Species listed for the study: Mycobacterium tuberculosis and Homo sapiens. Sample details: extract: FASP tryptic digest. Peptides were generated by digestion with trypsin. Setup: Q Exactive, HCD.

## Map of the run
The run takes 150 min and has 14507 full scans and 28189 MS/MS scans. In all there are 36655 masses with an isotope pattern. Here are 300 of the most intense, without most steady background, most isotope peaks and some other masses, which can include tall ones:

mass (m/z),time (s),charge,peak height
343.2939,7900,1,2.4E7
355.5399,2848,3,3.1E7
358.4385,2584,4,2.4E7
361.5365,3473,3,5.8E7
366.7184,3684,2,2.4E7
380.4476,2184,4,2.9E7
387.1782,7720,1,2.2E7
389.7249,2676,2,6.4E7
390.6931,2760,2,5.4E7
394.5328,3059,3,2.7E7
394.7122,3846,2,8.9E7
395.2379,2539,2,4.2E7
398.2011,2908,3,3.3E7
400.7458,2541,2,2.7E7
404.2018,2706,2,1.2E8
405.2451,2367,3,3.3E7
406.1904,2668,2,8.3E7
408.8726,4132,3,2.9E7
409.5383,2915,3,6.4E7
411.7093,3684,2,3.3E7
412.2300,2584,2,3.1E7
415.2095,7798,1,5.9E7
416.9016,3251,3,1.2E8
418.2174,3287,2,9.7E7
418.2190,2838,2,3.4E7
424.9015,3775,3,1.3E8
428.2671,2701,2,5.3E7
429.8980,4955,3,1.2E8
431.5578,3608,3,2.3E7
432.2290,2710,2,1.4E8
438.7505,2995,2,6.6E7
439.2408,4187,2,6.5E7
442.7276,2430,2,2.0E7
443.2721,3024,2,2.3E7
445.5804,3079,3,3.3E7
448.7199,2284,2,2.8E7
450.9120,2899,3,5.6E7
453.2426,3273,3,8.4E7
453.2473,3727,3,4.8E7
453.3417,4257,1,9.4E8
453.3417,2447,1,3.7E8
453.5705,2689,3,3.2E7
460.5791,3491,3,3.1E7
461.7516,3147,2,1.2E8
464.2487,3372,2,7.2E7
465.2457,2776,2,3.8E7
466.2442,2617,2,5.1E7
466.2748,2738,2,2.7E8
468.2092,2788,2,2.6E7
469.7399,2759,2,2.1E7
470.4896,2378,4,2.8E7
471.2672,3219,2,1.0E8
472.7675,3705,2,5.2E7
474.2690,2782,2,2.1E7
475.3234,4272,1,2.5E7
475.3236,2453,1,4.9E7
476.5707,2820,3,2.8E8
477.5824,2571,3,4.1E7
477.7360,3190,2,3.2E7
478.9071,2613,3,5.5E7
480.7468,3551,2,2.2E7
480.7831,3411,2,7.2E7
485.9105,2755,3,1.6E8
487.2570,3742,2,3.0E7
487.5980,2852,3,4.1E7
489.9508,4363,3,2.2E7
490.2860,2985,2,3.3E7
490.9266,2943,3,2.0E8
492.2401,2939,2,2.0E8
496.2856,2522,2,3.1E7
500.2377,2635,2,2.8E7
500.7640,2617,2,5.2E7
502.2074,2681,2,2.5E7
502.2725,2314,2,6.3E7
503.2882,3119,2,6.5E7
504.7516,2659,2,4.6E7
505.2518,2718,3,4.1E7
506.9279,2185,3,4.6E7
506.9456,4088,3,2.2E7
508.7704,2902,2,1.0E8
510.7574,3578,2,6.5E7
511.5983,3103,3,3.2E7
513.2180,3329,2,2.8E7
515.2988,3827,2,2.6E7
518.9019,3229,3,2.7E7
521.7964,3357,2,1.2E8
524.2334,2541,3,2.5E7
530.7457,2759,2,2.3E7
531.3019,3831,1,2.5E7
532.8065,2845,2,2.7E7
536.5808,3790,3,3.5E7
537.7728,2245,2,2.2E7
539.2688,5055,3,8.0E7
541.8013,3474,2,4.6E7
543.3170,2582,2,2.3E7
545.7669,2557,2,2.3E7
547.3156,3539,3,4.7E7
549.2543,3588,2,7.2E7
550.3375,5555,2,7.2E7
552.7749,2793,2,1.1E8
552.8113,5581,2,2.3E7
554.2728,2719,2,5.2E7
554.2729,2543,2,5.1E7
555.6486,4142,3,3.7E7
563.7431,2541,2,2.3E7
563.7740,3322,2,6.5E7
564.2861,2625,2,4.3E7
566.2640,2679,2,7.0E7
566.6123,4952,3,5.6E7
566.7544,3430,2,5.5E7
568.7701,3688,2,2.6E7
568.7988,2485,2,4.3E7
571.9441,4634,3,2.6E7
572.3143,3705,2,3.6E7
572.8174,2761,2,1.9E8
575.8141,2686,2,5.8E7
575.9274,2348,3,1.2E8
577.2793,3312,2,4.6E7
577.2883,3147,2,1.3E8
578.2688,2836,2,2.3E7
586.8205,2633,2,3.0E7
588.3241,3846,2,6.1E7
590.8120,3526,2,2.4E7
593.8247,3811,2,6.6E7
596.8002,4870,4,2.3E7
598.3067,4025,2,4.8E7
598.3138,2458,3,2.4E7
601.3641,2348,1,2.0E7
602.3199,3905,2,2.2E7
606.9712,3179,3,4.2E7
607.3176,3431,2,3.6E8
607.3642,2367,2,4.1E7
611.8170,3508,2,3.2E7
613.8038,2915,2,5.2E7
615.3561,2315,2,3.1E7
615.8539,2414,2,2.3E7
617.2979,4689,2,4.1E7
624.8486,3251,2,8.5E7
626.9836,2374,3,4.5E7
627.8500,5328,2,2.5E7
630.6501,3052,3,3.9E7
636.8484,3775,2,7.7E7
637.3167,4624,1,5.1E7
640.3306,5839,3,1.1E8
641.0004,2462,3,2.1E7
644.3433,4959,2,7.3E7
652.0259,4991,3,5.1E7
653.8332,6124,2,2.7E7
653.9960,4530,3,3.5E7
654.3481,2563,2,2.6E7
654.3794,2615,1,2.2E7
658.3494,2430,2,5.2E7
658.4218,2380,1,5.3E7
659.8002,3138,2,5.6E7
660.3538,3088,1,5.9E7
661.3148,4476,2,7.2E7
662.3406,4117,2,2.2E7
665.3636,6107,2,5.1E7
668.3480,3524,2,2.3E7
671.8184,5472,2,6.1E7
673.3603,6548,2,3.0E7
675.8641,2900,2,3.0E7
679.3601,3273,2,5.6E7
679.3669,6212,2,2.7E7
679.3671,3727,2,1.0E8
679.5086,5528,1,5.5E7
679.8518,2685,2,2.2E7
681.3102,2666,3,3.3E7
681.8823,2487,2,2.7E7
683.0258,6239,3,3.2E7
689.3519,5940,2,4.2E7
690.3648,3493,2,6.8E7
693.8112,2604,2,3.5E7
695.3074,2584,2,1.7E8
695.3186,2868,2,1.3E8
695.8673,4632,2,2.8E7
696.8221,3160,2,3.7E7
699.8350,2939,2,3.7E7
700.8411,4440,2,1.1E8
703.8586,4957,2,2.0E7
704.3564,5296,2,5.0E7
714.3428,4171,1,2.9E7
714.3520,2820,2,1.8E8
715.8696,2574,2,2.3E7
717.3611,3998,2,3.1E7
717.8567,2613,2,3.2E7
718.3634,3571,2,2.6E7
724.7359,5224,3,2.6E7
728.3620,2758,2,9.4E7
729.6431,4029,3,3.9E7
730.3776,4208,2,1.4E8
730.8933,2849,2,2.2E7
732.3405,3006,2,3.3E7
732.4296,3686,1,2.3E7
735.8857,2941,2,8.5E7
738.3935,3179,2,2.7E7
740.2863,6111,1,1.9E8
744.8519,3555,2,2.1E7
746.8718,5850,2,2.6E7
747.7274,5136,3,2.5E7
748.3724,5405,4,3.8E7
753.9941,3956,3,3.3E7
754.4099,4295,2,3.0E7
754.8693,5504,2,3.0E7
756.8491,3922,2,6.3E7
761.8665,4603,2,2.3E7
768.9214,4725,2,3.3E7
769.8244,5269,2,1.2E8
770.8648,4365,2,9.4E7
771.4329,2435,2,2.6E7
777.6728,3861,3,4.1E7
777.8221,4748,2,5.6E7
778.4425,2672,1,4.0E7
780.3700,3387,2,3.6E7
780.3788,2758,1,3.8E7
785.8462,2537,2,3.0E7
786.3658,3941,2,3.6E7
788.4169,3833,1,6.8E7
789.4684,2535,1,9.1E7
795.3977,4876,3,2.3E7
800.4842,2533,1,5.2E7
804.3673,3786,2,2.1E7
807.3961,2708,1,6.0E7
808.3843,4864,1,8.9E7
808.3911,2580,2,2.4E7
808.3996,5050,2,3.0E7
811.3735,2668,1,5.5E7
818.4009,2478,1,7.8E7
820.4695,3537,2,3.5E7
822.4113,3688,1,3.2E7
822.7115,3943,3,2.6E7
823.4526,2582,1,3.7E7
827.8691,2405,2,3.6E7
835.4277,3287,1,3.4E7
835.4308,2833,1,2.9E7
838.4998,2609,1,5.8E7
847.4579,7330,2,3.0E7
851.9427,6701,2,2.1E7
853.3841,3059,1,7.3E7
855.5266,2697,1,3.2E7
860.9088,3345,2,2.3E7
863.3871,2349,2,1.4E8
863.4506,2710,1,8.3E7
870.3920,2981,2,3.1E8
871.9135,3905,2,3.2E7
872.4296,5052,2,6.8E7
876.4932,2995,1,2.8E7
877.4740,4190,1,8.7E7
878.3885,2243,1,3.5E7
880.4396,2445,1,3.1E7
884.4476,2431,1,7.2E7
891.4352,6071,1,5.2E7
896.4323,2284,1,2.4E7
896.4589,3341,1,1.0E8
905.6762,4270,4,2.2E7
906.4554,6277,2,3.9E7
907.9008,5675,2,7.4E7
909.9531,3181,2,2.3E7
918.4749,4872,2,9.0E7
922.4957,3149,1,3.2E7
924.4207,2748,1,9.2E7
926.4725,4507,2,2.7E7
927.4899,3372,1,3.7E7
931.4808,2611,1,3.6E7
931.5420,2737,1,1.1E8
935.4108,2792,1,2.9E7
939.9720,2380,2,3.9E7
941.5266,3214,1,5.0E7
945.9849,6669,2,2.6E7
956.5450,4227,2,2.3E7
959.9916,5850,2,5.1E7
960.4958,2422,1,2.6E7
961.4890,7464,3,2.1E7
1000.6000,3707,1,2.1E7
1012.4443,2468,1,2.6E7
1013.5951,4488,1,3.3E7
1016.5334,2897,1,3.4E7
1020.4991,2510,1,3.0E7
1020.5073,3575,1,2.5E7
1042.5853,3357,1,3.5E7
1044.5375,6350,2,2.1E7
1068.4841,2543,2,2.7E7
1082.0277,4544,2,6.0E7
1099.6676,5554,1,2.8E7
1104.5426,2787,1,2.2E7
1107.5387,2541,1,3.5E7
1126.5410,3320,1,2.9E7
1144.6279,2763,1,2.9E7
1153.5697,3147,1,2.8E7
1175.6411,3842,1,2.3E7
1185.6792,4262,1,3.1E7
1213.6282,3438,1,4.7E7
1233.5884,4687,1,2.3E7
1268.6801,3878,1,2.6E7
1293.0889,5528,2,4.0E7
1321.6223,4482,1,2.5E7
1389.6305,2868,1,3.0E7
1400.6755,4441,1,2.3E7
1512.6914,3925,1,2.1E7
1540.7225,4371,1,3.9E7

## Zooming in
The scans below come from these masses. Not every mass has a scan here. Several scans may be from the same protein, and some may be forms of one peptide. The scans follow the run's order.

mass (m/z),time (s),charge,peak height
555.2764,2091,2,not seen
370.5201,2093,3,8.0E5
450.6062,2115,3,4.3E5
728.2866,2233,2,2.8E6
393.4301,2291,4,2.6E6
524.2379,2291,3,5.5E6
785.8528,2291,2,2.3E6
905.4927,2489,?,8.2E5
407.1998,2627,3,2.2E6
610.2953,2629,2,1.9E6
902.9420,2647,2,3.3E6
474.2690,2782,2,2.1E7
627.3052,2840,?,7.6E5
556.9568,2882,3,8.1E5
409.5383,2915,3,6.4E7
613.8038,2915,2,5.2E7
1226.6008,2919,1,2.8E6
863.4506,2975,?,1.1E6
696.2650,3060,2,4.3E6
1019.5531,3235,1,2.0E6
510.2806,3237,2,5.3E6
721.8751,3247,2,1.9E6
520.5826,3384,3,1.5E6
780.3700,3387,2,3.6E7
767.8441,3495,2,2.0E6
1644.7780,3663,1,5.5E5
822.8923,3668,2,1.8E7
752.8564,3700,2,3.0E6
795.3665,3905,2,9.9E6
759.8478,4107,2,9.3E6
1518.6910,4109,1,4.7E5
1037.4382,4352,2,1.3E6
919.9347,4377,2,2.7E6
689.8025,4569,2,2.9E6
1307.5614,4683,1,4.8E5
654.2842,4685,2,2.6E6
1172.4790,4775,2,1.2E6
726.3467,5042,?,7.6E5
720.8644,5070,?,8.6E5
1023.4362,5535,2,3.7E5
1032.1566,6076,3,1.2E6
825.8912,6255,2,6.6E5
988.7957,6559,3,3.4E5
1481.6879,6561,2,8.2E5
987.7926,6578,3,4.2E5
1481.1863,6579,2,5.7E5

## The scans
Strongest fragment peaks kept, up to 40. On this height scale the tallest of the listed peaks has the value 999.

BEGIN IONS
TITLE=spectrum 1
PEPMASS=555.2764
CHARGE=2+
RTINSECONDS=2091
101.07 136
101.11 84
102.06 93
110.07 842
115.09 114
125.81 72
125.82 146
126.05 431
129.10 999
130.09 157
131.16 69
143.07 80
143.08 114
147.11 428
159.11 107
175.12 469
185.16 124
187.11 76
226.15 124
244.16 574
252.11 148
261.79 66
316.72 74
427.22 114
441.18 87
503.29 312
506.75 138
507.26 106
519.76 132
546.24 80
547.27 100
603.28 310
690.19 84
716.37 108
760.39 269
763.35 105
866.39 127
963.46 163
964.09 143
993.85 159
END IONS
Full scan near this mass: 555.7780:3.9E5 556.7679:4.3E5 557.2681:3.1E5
Best hit: AAGGHLCQQPK, 99%
Labelled peaks: Imm-Q 101.07; Imm-K 101.11; Imm-H 110.07; a2 115.09; y1-H2O 129.10; y1-NH3 130.09; b2 143.08; y1 147.11; y2-H2O 226.15; y2 244.16; internal GGH 252.11; y7 2+ 427.22; b6 507.26; y10 2+ 519.76; y5 603.28; y6 716.37; b9 866.39; b10 963.46

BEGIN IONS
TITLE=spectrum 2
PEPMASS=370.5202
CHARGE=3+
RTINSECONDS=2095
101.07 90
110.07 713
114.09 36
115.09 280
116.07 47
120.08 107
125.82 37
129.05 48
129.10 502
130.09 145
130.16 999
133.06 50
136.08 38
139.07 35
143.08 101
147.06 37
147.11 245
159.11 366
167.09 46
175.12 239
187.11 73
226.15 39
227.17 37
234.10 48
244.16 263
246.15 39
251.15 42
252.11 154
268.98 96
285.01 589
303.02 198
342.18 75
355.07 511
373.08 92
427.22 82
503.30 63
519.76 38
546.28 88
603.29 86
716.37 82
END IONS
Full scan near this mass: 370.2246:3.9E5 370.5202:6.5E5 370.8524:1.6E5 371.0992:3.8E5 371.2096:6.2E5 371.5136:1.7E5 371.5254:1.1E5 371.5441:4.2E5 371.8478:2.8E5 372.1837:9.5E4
The same neutral mass as scan 1, in a different charge state and at about the same time. Shared peaks include that scan's b2, y1, y2, y5, y6, y7 2+ and y10 2+.
Best hit: AAGGHLCQQPK, 99%
Labelled peaks: Imm-Q 101.07; Imm-H 110.07; a2 115.09; y1-H2O 129.10; y1-NH3 130.09; b2 143.08; y1 147.11; y2-H2O 226.15; y2 244.16; internal GGH 252.11; y7 2+ 427.22; y10 2+ 519.76; y5 603.29; y6 716.37

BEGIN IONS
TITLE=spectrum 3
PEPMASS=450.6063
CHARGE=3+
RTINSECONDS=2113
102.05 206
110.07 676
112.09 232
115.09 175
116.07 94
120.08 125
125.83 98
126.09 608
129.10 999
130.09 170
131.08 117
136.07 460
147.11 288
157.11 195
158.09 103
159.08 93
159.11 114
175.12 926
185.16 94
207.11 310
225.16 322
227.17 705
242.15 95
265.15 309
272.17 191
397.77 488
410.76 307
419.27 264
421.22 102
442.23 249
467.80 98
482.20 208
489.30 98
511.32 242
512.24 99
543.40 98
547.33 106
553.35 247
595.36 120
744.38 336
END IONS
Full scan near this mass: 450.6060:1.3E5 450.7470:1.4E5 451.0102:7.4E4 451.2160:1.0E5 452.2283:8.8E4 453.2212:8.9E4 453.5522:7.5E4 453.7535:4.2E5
Best hit: not identified

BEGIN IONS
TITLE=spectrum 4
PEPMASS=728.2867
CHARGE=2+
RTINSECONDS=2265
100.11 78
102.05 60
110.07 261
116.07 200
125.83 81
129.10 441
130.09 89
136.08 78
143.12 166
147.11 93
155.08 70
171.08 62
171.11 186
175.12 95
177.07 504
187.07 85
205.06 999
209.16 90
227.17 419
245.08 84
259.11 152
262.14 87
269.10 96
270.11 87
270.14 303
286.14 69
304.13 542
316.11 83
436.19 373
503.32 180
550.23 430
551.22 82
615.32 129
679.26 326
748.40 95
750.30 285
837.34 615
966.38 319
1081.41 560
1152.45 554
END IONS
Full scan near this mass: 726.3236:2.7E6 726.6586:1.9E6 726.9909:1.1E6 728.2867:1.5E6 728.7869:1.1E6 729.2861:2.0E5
Best hit: TCVADESAENC(pam)DK, 90%
Labelled peaks: Imm-E 102.05; y1-H2O 129.10; y1-NH3 130.09; internal VA-CO 143.12; y1 147.11; internal VA 171.11; a2 177.07; internal AD 187.07; b2 205.06; internal DE 245.08; y2 262.14; internal VAD 286.14; b3 304.13; internal ADE 316.11; y3 436.19; y4 550.23; y5 679.26; y6 750.30; y7 837.34; y8 966.38; y9 1081.41; y10 1152.45

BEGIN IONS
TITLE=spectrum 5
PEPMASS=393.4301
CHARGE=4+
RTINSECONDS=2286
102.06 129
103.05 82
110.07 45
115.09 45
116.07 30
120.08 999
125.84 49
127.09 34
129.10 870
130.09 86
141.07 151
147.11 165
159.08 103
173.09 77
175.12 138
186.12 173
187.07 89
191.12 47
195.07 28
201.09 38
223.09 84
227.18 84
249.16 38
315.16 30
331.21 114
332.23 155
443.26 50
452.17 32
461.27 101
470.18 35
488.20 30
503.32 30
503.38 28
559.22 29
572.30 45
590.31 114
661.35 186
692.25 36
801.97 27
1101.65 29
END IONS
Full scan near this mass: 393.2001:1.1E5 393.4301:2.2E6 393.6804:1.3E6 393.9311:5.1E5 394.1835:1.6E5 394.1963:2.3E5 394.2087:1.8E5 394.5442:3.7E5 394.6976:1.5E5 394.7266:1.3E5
Best hit: ADDKETCFAEEGKK, 90%
Labelled peaks: Imm-E 102.06; Imm-F 120.08; y1-H2O 129.10; y1-NH3 130.09; y1 147.11; a2 159.08; internal AE-CO 173.09; internal GK 186.12; b2 187.07; internal AE 201.09; internal EGK 315.16; y3 332.23; y4-H2O 443.26; y4 461.27; internal DDKE 488.20; y5-H2O 572.30; y5 590.31; y6 661.35

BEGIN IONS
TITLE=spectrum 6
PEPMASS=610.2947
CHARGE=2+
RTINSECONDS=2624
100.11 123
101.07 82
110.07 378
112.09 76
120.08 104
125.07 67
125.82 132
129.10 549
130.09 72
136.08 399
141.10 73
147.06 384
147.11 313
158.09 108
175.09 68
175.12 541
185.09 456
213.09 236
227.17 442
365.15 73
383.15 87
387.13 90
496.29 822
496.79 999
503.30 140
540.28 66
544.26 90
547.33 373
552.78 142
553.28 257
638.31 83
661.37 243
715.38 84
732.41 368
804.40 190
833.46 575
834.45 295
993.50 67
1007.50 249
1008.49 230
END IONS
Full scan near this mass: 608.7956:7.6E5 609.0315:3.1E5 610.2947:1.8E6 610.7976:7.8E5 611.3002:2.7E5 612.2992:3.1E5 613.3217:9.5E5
Best hit: DPC(pam)TANPFRK, 90%
Labelled peaks: Imm-R-NH3 112.09; Imm-F 120.08; y1-H2O 129.10; y1-NH3 130.09; y1 147.11; a2 185.09; b2 213.09; b3 387.13; y9-NH3 2+ 544.26; y4 547.33; y9 2+ 552.78; y5 661.37; y6-NH3 715.38; y6 732.41; y7 833.46; y8 1007.50

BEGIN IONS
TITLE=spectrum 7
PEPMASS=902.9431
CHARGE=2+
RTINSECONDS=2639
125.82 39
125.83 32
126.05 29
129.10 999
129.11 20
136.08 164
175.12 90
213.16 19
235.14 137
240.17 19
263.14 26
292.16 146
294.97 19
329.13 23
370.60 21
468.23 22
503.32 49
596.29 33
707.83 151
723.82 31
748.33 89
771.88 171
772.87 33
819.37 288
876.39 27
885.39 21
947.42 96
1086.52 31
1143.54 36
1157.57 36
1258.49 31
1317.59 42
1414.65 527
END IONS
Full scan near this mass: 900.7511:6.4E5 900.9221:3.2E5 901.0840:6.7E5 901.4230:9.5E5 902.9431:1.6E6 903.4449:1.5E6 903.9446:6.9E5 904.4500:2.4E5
Best hit: VYKPC(pam)GPIQPATCNSR, 70%
Labelled peaks: Imm-Y 136.08; y1 175.12; a2 235.14; b2 263.14; internal YK 292.16; internal PC(pam)G 329.13; y13 2+ 707.83; y7 748.33; y14 2+ 771.88; y8 876.39; y10 1086.52; y11 1143.54; y12 1317.59; y13 1414.65

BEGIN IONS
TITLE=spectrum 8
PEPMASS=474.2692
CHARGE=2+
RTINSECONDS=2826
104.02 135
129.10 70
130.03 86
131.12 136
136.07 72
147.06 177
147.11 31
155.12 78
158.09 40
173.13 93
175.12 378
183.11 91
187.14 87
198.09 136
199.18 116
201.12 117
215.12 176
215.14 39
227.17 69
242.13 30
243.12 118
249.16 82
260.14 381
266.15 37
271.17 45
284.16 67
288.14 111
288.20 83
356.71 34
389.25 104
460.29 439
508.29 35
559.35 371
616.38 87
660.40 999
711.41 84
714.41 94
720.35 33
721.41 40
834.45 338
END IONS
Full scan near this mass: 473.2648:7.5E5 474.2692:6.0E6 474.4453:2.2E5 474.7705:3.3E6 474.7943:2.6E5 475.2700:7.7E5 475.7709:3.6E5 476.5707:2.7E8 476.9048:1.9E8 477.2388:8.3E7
Best hit: ISAICTALR, 80%
Labelled peaks: y1-NH3 158.09; a2 173.13; y1 175.12; b2-H2O 183.11; b2 201.12; y2-NH3 271.17; internal AIC 288.14; y2 288.20; y4 460.29; y8 834.45

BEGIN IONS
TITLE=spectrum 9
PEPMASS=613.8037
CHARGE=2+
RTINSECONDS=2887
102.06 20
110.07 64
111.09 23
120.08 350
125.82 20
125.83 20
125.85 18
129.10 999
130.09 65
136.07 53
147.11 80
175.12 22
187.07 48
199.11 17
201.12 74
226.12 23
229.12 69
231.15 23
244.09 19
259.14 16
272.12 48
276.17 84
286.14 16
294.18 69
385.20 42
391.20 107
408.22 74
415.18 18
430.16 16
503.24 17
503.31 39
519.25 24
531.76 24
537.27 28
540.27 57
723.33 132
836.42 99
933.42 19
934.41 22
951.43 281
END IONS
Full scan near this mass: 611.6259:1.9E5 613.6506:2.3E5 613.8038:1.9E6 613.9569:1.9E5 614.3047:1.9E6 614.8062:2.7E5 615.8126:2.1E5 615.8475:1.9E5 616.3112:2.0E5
Best hit: FKDLGEENFK, 99%
Labelled peaks: Imm-E 102.06; Imm-F 120.08; y1-H2O 129.10; y1-NH3 130.09; y1 147.11; internal GE 187.07; internal DL-CO 201.12; internal DL 229.12; internal EN 244.09; b2-NH3 259.14; b2 276.17; internal DLG 286.14; y2 294.18; b3 391.20; y3 408.22; internal DLGE 415.18; internal GEEN 430.16; y4-H2O 519.25; y9-NH3 2+ 531.76; y4 537.27; y9 2+ 540.27; y6 723.33; y7 836.42; b8 933.42; y8-NH3 934.41; y8 951.43

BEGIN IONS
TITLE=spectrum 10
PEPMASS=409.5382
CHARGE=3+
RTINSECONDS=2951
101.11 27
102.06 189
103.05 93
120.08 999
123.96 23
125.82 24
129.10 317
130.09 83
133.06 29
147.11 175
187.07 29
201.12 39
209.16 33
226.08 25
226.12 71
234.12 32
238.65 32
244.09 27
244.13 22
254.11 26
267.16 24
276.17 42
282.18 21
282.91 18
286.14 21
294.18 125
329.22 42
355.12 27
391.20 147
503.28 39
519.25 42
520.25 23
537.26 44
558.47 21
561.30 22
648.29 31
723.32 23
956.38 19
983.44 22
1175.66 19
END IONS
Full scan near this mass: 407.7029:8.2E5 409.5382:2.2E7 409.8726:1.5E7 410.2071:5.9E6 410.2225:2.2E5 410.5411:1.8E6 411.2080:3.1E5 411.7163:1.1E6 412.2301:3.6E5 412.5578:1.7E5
Same neutral mass as scan 9, at another charge. The peaks in common include scan 9's b2, b3, y1, y2, y4 and y6.
Best hit: FKDLGEENFK, 99%
Labelled peaks: Imm-K 101.11; Imm-E 102.06; Imm-F 120.08; y1-H2O 129.10; y1-NH3 130.09; y1 147.11; internal GE 187.07; internal EN-H2O 226.08; internal EN 244.09; b4-NH3 2+ 244.13; b2 276.17; internal DLG 286.14; y2 294.18; b3 391.20; y4-H2O 519.25; y4 537.26; b5 561.30; y5-H2O 648.29; y6 723.32

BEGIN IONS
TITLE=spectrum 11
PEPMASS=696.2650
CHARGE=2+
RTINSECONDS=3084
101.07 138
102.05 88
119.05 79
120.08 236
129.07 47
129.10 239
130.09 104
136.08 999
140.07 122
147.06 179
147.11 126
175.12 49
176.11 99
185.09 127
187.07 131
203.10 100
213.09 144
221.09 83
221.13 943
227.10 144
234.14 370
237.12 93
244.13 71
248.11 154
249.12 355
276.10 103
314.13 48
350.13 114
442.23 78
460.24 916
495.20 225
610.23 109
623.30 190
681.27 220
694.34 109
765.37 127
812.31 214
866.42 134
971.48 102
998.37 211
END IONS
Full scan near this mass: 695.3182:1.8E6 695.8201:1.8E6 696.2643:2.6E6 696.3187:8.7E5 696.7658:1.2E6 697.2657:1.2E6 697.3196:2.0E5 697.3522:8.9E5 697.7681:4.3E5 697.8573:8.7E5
Best hit: ETYGEMADCC(pam)AK, 70%
Labelled peaks: a1 102.05; y1-H2O 129.10; y1-NH3 130.09; Imm-Y 136.08; y1 147.11; a2 203.10; b2-H2O 213.09; internal YGE 350.13; y4 495.20; y5 610.23; y6 681.27; y7 812.31; y9 998.37

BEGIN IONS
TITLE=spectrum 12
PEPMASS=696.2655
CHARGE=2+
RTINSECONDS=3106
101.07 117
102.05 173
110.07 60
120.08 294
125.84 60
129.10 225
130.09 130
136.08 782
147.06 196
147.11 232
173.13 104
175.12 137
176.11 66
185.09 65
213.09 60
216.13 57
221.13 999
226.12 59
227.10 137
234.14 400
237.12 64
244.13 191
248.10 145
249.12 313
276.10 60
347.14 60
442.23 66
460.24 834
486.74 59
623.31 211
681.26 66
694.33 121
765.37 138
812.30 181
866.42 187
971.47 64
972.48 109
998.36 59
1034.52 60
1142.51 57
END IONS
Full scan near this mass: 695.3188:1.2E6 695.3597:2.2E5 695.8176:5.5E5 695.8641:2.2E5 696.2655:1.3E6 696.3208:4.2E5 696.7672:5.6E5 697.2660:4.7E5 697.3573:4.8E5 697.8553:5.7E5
Best hit: ETYGEMADC(pam)CAK, 35%
Labelled peaks: a1 102.05; y1-H2O 129.10; y1-NH3 130.09; Imm-Y 136.08; y1 147.11; b2-H2O 213.09; y6 681.26; y7 812.30; y9 998.36

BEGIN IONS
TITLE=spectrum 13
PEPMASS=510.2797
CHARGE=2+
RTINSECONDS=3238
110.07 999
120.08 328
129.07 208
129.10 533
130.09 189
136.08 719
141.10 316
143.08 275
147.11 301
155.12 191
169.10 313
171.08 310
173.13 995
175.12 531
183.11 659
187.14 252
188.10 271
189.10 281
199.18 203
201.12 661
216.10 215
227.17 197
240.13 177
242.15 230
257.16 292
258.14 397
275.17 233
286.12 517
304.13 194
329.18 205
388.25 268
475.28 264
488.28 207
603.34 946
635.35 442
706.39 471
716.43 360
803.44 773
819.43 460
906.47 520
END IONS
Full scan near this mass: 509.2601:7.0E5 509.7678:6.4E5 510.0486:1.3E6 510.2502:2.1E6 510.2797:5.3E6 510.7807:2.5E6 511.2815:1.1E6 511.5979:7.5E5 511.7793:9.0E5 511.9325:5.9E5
Best hit: LSCLGASLQK, 99%
Labelled peaks: internal GA 129.07; y1-H2O 129.10; y1-NH3 130.09; y1 147.11; a2 173.13; b2-H2O 183.11; b2 201.12; internal GAS 216.10; internal LQ 242.15; y2-H2O 257.16; y2-NH3 258.14; y2 275.17; b3-H2O 286.12; b3 304.13; internal SLQ 329.18; y3 388.25; y4 475.28; y6 603.34; y7 716.43; y8 819.43; y9 906.47

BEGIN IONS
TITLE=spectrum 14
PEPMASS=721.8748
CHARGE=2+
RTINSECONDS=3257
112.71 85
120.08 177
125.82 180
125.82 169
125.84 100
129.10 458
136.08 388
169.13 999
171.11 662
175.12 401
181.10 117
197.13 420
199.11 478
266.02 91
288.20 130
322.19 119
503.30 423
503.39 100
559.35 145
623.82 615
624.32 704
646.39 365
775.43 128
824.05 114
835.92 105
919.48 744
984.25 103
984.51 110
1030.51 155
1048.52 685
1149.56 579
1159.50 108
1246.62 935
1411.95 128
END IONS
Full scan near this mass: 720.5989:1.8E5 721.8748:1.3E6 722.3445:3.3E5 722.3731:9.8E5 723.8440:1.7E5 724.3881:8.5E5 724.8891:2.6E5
Best hit: PVPTEGSESSLALR, 99%
Labelled peaks: a2 169.13; internal PT-CO 171.11; y1 175.12; internal PT-H2O 181.10; b2 197.13; internal PT 199.11; y2 288.20; y12 2+ 623.82; y12 2+ isotope 624.32; y6 646.39; y7 775.43; y9 919.48; y10-H2O 1030.51; y10 1048.52; y11 1149.56; y12 1246.62

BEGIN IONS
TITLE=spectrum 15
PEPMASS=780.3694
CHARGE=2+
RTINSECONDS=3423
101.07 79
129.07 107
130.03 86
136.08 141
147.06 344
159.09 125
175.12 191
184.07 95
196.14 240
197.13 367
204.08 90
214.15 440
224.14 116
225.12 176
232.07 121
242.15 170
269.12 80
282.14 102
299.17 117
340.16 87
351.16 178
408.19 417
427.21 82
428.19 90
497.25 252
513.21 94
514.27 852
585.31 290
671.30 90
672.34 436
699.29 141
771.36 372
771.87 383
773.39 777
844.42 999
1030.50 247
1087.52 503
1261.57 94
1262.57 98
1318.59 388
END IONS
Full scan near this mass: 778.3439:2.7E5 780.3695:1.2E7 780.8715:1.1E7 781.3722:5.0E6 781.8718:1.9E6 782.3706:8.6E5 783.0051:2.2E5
Best hit: QLGC(pam)GWATSAPGNAR, 90%
Labelled peaks: a1 101.07; Imm-W 159.09; y1 175.12; internal GC(pam)-CO 204.08; a2 214.15; b2-H2O 224.14; b2-NH3 225.12; internal GC(pam) 232.07; b2 242.15; internal PGN 269.12; b3-NH3 282.14; b3 299.17; internal APGN 340.16; y5-NH3 497.25; b5-NH3 513.21; y5 514.27; y6 585.31; y7 672.34; b6-NH3 699.29; p-H2O 2+ 771.36; p-H2O 2+ isotope 771.87; y8 773.39; y9 844.42; y10 1030.50; y11 1087.52; y12 1261.57; y12 isotope 1262.57; y13 1318.59

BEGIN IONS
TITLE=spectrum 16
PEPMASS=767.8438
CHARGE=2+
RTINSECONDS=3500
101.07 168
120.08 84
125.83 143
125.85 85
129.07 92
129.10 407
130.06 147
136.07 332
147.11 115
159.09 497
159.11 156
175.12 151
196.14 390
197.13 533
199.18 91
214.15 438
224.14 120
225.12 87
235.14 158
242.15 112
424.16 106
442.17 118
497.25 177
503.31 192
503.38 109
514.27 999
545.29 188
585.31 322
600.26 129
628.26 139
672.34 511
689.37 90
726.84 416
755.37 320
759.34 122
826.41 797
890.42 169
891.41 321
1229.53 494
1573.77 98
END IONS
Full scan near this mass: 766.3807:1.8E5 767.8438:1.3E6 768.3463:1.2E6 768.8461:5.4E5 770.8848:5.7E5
Best hit: QLGCGWAM(ox)SAPGNAR, 90%
Labelled peaks: a1 101.07; Imm-W 159.09; y1 175.12; a2 214.15; b2-H2O 224.14; b2-NH3 225.12; b2 242.15; b5-NH3 442.17; y5-NH3 497.25; y5 514.27; y6 585.31; b6-NH3 628.26; y7 672.34; p-NH3 2+ 759.34; y9-CH4SO 826.41; y9 890.42

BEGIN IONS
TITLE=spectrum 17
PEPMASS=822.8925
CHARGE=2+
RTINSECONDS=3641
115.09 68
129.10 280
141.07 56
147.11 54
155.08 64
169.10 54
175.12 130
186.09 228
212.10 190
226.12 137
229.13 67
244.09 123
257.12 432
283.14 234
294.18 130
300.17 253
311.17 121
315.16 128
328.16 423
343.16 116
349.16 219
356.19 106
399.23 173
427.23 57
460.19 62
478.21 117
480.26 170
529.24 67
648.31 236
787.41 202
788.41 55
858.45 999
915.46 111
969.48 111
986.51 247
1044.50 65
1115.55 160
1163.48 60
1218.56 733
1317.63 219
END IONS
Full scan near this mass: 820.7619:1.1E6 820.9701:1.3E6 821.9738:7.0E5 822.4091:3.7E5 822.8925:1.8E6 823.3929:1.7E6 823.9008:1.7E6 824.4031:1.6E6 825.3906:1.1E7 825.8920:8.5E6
Best hit: AAGGAVCEQPLGLEC(pam)R, 90%
Labelled peaks: a2 115.09; y1 175.12; internal AGG 186.09; internal QP 226.12; a4 229.13; b4 257.12; a5 300.17; b5 328.16; y2 349.16; a6 399.23; b6 427.23; internal VCEQ 460.19; y3 478.21; y5 648.31; y7 858.45; y8-NH3 969.48; y8 986.51; y9 1115.55; y10 1218.56; y11 1317.63

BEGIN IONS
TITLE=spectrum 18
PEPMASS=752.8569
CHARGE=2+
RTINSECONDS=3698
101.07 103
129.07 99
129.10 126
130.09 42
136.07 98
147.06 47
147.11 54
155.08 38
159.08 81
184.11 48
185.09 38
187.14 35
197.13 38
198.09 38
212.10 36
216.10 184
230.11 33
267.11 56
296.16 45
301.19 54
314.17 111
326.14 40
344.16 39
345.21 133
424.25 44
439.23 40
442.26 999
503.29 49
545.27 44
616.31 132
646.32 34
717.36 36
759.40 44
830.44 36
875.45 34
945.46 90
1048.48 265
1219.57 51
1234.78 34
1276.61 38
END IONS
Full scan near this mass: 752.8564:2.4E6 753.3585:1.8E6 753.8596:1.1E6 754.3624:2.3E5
Best hit: GATGGLCDLTC(pam)PPTK, 70%
Labelled peaks: a2 101.07; b2 129.07; y1-H2O 129.10; y1-NH3 130.09; y1 147.11; internal TG 159.08; internal TGG-H2O 198.09; b3-H2O 212.10; internal TGG 216.10; b3 230.11; internal PPT 296.16; b5-H2O 326.14; b5 344.16; y3 345.21; y4-H2O 424.25; b6-H2O 439.23; y4 442.26; y5 616.31; y6 717.36; y7 830.44; y8 945.46; y9 1048.48

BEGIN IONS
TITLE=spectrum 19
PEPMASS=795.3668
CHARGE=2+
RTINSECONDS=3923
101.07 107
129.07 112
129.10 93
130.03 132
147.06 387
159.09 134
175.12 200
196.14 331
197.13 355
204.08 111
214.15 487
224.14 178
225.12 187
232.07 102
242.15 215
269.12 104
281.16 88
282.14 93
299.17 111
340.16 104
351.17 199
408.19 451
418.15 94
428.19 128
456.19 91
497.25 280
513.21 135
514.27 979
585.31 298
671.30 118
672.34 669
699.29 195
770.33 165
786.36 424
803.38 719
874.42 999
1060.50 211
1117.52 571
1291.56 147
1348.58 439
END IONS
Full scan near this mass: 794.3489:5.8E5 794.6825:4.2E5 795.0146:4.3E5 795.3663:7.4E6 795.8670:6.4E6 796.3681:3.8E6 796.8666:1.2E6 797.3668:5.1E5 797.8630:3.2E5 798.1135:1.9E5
Relative to scan 16, the neutral mass is about 55.05 Da heavier. The peaks in common include that scan's b2, y1, y5, y6 and y7.
Best hit: QLGC(pam)GWAMSAPGNAR, 90%
Labelled peaks: a1 101.07; Imm-W 159.09; y1 175.12; internal GC(pam)-CO 204.08; a2 214.15; b2-H2O 224.14; b2-NH3 225.12; internal GC(pam) 232.07; b2 242.15; internal PGN 269.12; b3-H2O 281.16; b3-NH3 282.14; b3 299.17; internal APGN 340.16; internal C(pam)GW 418.15; b4-NH3 456.19; y5-NH3 497.25; b5-NH3 513.21; y5 514.27; y6 585.31; y7 672.34; b6-NH3 699.29; b7-NH3 770.33; p-H2O 2+ 786.36; y8 803.38; y9 874.42; y10 1060.50; y11 1117.52; y12 1291.56; y13 1348.58

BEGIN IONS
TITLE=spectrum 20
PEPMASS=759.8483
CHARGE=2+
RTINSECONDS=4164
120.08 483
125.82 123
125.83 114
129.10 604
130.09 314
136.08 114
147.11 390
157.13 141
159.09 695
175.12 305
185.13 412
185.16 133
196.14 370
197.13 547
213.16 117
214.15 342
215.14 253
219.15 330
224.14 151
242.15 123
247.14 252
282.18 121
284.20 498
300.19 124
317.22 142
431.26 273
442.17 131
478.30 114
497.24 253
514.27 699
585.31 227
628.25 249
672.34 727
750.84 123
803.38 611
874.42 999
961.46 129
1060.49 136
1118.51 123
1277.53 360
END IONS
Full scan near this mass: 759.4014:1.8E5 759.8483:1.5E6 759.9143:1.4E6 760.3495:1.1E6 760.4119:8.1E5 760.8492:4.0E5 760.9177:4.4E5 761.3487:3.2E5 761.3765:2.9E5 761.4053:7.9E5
Compared with scan 16, the neutral mass is about 15.99 Da lighter. Recurring here: that scan's b2, y1, y5, y6 and y7. Moved by the same mass: that scan's y9 to 874.42.
Best hit: QLGCGWAMSAPGNAR, 99%
Labelled peaks: Imm-W 159.09; y1 175.12; a2 214.15; b2-H2O 224.14; b2 242.15; b5-NH3 442.17; y5-NH3 497.24; y5 514.27; y6 585.31; b6-NH3 628.25; y7 672.34; p-H2O 2+ 750.84; y8 803.38; y9 874.42; y10 1060.49; y13 1277.53

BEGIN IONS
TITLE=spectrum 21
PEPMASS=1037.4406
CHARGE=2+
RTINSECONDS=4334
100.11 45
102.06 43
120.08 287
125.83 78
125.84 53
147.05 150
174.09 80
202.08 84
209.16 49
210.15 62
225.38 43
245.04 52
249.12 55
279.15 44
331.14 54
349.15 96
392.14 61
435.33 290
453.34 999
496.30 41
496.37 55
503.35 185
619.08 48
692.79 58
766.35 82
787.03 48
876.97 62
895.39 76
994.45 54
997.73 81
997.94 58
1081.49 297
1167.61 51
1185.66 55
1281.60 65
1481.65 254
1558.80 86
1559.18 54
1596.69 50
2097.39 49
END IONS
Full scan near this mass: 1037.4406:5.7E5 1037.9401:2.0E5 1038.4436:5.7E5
Best hit: NSFEDPCSLSVENENYAR, 99%
Labelled peaks: Imm-E 102.06; Imm-F 120.08; a2 174.09; b2 202.08; b3-H2O 331.14; b3 349.15; internal FED 392.14; y6 766.35; y7 895.39; y8 994.45; y9 1081.49; y11 1281.60; y13 1481.65; y14 1596.69

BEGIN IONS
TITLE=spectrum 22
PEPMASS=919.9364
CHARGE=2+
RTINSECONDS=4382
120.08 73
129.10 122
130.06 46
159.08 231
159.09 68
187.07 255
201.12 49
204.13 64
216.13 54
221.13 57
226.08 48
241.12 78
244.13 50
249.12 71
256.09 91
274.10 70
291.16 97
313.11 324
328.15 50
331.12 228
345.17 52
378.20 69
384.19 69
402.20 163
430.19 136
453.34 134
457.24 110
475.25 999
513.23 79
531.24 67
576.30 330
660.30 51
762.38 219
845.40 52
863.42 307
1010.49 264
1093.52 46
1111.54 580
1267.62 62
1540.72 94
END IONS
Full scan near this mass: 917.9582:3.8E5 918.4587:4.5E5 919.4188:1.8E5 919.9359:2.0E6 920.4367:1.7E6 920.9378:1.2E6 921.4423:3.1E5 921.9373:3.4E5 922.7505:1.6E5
Best hit: SAVMSGGVGGGLGSTCGLGSGK, 60%
Labelled peaks: y1-H2O 129.10; b2 159.08; y2 204.13; y3 291.16; y13 1093.52

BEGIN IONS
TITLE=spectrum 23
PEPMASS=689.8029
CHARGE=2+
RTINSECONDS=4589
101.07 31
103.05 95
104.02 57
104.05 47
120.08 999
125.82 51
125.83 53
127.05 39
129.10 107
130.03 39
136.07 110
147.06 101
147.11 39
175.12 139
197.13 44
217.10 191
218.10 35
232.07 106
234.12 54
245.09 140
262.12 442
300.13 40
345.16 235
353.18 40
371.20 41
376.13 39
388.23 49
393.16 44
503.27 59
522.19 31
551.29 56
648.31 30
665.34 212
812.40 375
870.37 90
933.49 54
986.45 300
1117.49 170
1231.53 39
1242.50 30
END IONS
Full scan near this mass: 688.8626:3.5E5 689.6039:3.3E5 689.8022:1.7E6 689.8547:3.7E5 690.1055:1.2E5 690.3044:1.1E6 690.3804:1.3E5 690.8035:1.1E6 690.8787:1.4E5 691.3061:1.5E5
Best hit: FNMC(pam)FNYNVR, 90%
Labelled peaks: Imm-M 104.05; Imm-F 120.08; Imm-Y 136.07; y1 175.12; a2 234.12; b2-NH3 245.09; b2 262.12; y3-NH3 371.20; b3-NH3 376.13; y3 388.23; b3 393.16; y4 551.29; y5-NH3 648.31; y5 665.34; y6 812.40; y7 986.45; y8 1117.49; y9 1231.53

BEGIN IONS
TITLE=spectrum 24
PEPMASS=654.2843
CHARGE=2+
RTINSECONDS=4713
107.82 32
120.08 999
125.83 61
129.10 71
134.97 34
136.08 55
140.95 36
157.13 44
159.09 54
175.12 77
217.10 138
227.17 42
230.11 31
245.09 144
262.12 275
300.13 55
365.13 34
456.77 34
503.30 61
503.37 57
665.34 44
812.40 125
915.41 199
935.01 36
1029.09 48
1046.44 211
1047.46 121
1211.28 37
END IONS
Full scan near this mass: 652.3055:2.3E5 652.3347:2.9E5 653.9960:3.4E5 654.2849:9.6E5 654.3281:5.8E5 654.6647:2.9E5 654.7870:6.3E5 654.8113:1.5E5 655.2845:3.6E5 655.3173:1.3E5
Compared with scan 23, the neutral mass is about 71.04 Da lighter. Shared peaks include that scan's b2, y1, y5 and y6. Moved by the same mass: scan 23's y7 to 915.41, y8 to 1046.44.
Best hit: FNMCFNYNVR, 99%
Labelled peaks: Imm-F 120.08; Imm-Y 136.08; y1 175.12; b2-NH3 245.09; b2 262.12; internal CFN 365.13; y5 665.34; y6 812.40; y7 915.41; y8 1046.44

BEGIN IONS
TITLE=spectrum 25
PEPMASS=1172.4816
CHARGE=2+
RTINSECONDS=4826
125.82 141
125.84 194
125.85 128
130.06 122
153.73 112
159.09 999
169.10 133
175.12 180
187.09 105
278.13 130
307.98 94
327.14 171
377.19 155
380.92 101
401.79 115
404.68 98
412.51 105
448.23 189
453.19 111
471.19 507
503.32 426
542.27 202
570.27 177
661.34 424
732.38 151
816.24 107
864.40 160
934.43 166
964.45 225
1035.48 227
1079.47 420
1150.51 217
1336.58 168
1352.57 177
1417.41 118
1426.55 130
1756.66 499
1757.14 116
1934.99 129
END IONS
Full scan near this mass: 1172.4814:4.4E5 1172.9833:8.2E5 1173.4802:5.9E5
Best hit: GSWGTVCDDSWDTSDANVVC(pam)R, 25%
Labelled peaks: Imm-W 159.09; y1 175.12; y3 448.23; b5-H2O 471.19; b6-H2O 570.27; y5 661.34; y6 732.38; y8 934.43; y9 1035.48; y10 1150.51; y11 1336.58; y15 1756.66

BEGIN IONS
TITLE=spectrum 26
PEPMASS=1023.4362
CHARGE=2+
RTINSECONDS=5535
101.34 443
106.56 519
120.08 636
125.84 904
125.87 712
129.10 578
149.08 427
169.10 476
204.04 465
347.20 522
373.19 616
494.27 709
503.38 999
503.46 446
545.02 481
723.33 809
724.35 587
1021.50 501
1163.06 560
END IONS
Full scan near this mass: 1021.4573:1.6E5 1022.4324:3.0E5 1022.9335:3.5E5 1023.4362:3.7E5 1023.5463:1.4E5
Best hit: VCGLCGN(deam)FDDNAINDFATR, 70%
Labelled peaks: Imm-F 120.08; y3 347.20; b4 373.19; y4 494.27; y6 723.33; y9 1021.50

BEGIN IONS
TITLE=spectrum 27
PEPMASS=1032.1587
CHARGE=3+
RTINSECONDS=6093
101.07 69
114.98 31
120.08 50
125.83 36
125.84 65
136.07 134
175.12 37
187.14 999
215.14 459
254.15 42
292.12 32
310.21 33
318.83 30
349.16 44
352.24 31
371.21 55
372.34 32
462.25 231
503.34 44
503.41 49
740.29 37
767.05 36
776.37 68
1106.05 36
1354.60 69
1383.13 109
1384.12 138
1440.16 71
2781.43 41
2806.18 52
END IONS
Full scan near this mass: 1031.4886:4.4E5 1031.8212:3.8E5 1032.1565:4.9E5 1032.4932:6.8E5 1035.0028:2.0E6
Best hit: TLLGPAFAECHALVDSTAYLAACAQDLC(pam)R, 40%
Labelled peaks: Imm-Q 101.07; Imm-F 120.08; Imm-Y 136.07; y1 175.12; a2 187.14; b2 215.14; b3-H2O 310.21; y2 349.16; y3 462.25; y6 776.37; y26 2+ 1384.12

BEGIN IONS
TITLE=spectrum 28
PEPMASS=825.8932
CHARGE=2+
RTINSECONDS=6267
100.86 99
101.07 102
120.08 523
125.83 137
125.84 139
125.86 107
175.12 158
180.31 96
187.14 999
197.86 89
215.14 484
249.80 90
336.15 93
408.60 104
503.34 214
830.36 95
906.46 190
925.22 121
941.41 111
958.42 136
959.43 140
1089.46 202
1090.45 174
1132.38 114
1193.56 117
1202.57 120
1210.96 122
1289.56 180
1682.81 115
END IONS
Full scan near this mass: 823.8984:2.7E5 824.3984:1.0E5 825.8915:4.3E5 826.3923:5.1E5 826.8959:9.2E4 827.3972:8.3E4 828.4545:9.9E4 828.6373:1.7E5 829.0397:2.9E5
Best hit: TLFSLMQYSEEFR, 99%
Labelled peaks: Imm-Q 101.07; Imm-F 120.08; y1 175.12; a2 187.14; b2 215.14; y6 830.36; y7-NH3 941.41; y7 958.42; y7 isotope 959.43; y8 1089.46; y10 1289.56

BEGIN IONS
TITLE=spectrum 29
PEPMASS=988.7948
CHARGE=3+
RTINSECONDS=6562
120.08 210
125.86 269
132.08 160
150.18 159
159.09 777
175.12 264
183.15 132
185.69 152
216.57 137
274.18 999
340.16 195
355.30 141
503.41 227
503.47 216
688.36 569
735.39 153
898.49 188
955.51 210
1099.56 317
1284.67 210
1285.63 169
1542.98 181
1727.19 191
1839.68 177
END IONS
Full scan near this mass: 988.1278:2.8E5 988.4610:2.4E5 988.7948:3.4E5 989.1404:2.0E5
Best hit: QLGCGWAMSAPGNAWFGQGSGPIALDDVR via the M+3 peak, 60% / QLGCGWAMSAPGNAWFGQ(deam)GSGPIALDDVR via the M+2 peak, 25%
Labelled peaks under the best match: Imm-F 120.08; Imm-W 159.09; y1 175.12; y2 274.18; internal APGN 340.16; y6 688.36; y8 898.49; y9 955.51; y11 1099.56; y13 1284.67

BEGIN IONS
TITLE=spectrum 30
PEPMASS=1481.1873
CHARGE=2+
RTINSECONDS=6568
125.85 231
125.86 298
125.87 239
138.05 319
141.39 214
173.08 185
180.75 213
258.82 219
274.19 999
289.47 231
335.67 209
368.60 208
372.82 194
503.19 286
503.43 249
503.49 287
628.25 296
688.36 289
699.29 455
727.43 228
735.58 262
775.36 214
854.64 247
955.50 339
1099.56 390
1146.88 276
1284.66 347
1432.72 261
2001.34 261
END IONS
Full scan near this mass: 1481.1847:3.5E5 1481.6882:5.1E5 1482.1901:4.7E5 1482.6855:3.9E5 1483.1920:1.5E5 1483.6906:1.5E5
Best hit: QLGCGWAMSAPGNAWFGQGSGPIALDDVR, 60%
Labelled peaks: y2 274.19; b6-NH3 628.25; y6 688.36; b7-NH3 699.29; y11 1099.56; y13 1284.66

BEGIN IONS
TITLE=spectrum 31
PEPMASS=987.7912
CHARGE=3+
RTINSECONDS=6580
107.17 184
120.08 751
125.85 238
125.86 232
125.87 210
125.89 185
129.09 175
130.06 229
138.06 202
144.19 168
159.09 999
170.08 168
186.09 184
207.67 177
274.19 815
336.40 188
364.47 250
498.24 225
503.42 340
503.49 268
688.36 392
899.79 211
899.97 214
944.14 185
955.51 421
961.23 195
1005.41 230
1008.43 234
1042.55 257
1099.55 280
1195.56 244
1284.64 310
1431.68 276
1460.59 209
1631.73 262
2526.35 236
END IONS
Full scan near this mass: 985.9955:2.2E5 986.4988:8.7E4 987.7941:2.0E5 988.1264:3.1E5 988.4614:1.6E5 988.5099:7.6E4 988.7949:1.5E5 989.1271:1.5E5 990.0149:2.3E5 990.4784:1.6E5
Best hit: QLGCGWAMSAPGNAWFGQGSGPIALDDVR, 60%
Labelled peaks: Imm-F 120.08; y2-NH3 2+ 129.09; Imm-W 159.09; internal NA 186.09; y2 274.19; y6 688.36; y9 955.51; b10 1005.41; y10 1042.55; y11 1099.55; y13 1284.64

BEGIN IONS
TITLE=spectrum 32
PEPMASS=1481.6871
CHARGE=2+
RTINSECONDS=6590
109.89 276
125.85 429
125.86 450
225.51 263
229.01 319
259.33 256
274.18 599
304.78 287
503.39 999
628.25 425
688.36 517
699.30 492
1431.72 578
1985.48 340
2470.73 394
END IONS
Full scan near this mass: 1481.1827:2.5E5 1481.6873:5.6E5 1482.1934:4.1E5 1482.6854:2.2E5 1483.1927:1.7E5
Best hit: QLGCGWAMSAPGNAWFGQGSGPIALDDVR via the M+1 peak, 60%
Labelled peaks: y2 274.18; b6-NH3 628.25; y6 688.36; b7-NH3 699.30; y14 1431.72

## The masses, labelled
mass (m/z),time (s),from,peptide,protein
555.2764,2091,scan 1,AAGGHLCQQPK,MUC5B
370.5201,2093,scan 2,AAGGHLCQQPK,MUC5B
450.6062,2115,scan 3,unlabelled,-
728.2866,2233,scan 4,TCVADESAENC(pam)DK,ALB
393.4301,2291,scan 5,ADDKETCFAEEGKK,ALB
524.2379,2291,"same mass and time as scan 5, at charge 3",ADDKETCFAEEGKK,ALB
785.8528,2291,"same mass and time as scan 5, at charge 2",ADDKETCFAEEGKK,ALB
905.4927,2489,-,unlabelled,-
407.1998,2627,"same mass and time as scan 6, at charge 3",DPC(pam)TANPFRK,MUC5B (or a close relative)
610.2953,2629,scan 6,DPC(pam)TANPFRK,MUC5B (or a close relative)
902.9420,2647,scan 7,VYKPC(pam)GPIQPATCNSR (uncertain),"MUC5B, if the peptide is right"
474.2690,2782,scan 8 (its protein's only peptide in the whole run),ISAICTALR (uncertain),"Uncharacterized protein (A0A654U0L7), if the peptide is right (rests on one peptide)"
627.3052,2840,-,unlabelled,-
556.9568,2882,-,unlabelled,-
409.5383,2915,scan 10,FKDLGEENFK,ALB
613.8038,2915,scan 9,FKDLGEENFK,ALB
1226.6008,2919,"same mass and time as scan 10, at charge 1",FKDLGEENFK,ALB
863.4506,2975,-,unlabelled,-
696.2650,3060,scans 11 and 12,ETYGEMADCC(pam)AK (uncertain),"ALB, if the peptide is right"
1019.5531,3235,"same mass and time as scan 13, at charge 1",LSCLGASLQK,MUC5B
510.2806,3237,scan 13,LSCLGASLQK,MUC5B
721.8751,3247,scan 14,PVPTEGSESSLALR,DMBT1
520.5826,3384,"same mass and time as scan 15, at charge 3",QLGC(pam)GWATSAPGNAR,DMBT1
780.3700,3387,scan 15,QLGC(pam)GWATSAPGNAR,DMBT1
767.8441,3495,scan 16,QLGCGWAM(ox)SAPGNAR,DMBT1
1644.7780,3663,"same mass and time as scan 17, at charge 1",AAGGAVCEQPLGLEC(pam)R,MUC5B
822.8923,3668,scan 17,AAGGAVCEQPLGLEC(pam)R,MUC5B
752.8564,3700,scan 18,GATGGLCDLTC(pam)PPTK (uncertain),"MUC5B, if the peptide is right"
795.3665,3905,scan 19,QLGC(pam)GWAMSAPGNAR,DMBT1
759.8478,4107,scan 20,QLGCGWAMSAPGNAR,DMBT1
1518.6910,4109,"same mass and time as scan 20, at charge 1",QLGCGWAMSAPGNAR,DMBT1
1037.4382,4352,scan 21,NSFEDPCSLSVENENYAR,MUC5B
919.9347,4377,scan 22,SAVMSGGVGGGLGSTCGLGSGK (uncertain),"KRT78 (or a close relative), a contaminant, if the peptide is right"
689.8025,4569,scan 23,FNMC(pam)FNYNVR,MUC5B
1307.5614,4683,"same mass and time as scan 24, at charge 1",FNMCFNYNVR,MUC5B
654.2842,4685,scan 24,FNMCFNYNVR,MUC5B
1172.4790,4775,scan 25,GSWGTVCDDSWDTSDANVVC(pam)R (only a guess),"DMBT1, if the peptide is right"
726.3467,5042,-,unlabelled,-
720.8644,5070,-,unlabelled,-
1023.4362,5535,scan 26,VCGLCGN(deam)FDDNAINDFATR (uncertain),"MUC5B, if the peptide is right"
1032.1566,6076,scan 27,TLLGPAFAECHALVDSTAYLAACAQDLC(pam)R (only a guess),"MUC5B, if the peptide is right"
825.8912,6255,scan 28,TLFSLMQYSEEFR,ITGAM
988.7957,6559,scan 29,QLGCGWAMSAPGNAWFGQGSGPIALDDVR via the M+3 peak (uncertain),DMBT1
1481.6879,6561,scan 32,QLGCGWAMSAPGNAWFGQGSGPIALDDVR via the M+1 peak (uncertain),"DMBT1, if the peptide is right"
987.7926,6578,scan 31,QLGCGWAMSAPGNAWFGQGSGPIALDDVR (uncertain),"DMBT1, if the peptide is right"
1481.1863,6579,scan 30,QLGCGWAMSAPGNAWFGQGSGPIALDDVR (uncertain),"DMBT1, if the peptide is right"

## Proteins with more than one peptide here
- Scans 1, 2, 6, 13, 17, 21, 23 and 24: 6 peptides of Mucin-5B (MUC5B, Q9HC84). These scans cover residues 602-619, 781-790, 1069-1078, 1535-1545, 1866-1875 and 2346-2361 of its 5762 residues. 1 of the peptides could also come from a close relative. Scans 7, 18, 26 and 27 may belong here too.
- Scans 4, 5, 9 and 10: 3 peptides of Albumin (ALB, P02768). These scans cover residues 35-44, 76-88 and 585-598 of its 609 residues. Scans 11 and 12 may belong here too.
- Scans 14, 15, 16, 19, 20 and 29: 4 peptides of Scavenger receptor cysteine-rich domain-containing protein DMBT1 (DMBT1, Q9UGM3). These scans cover residues 142-170, 222-235, 403-417 and 1033-1047 of its 2413 residues. Scans 25, 30, 31 and 32 may belong here too.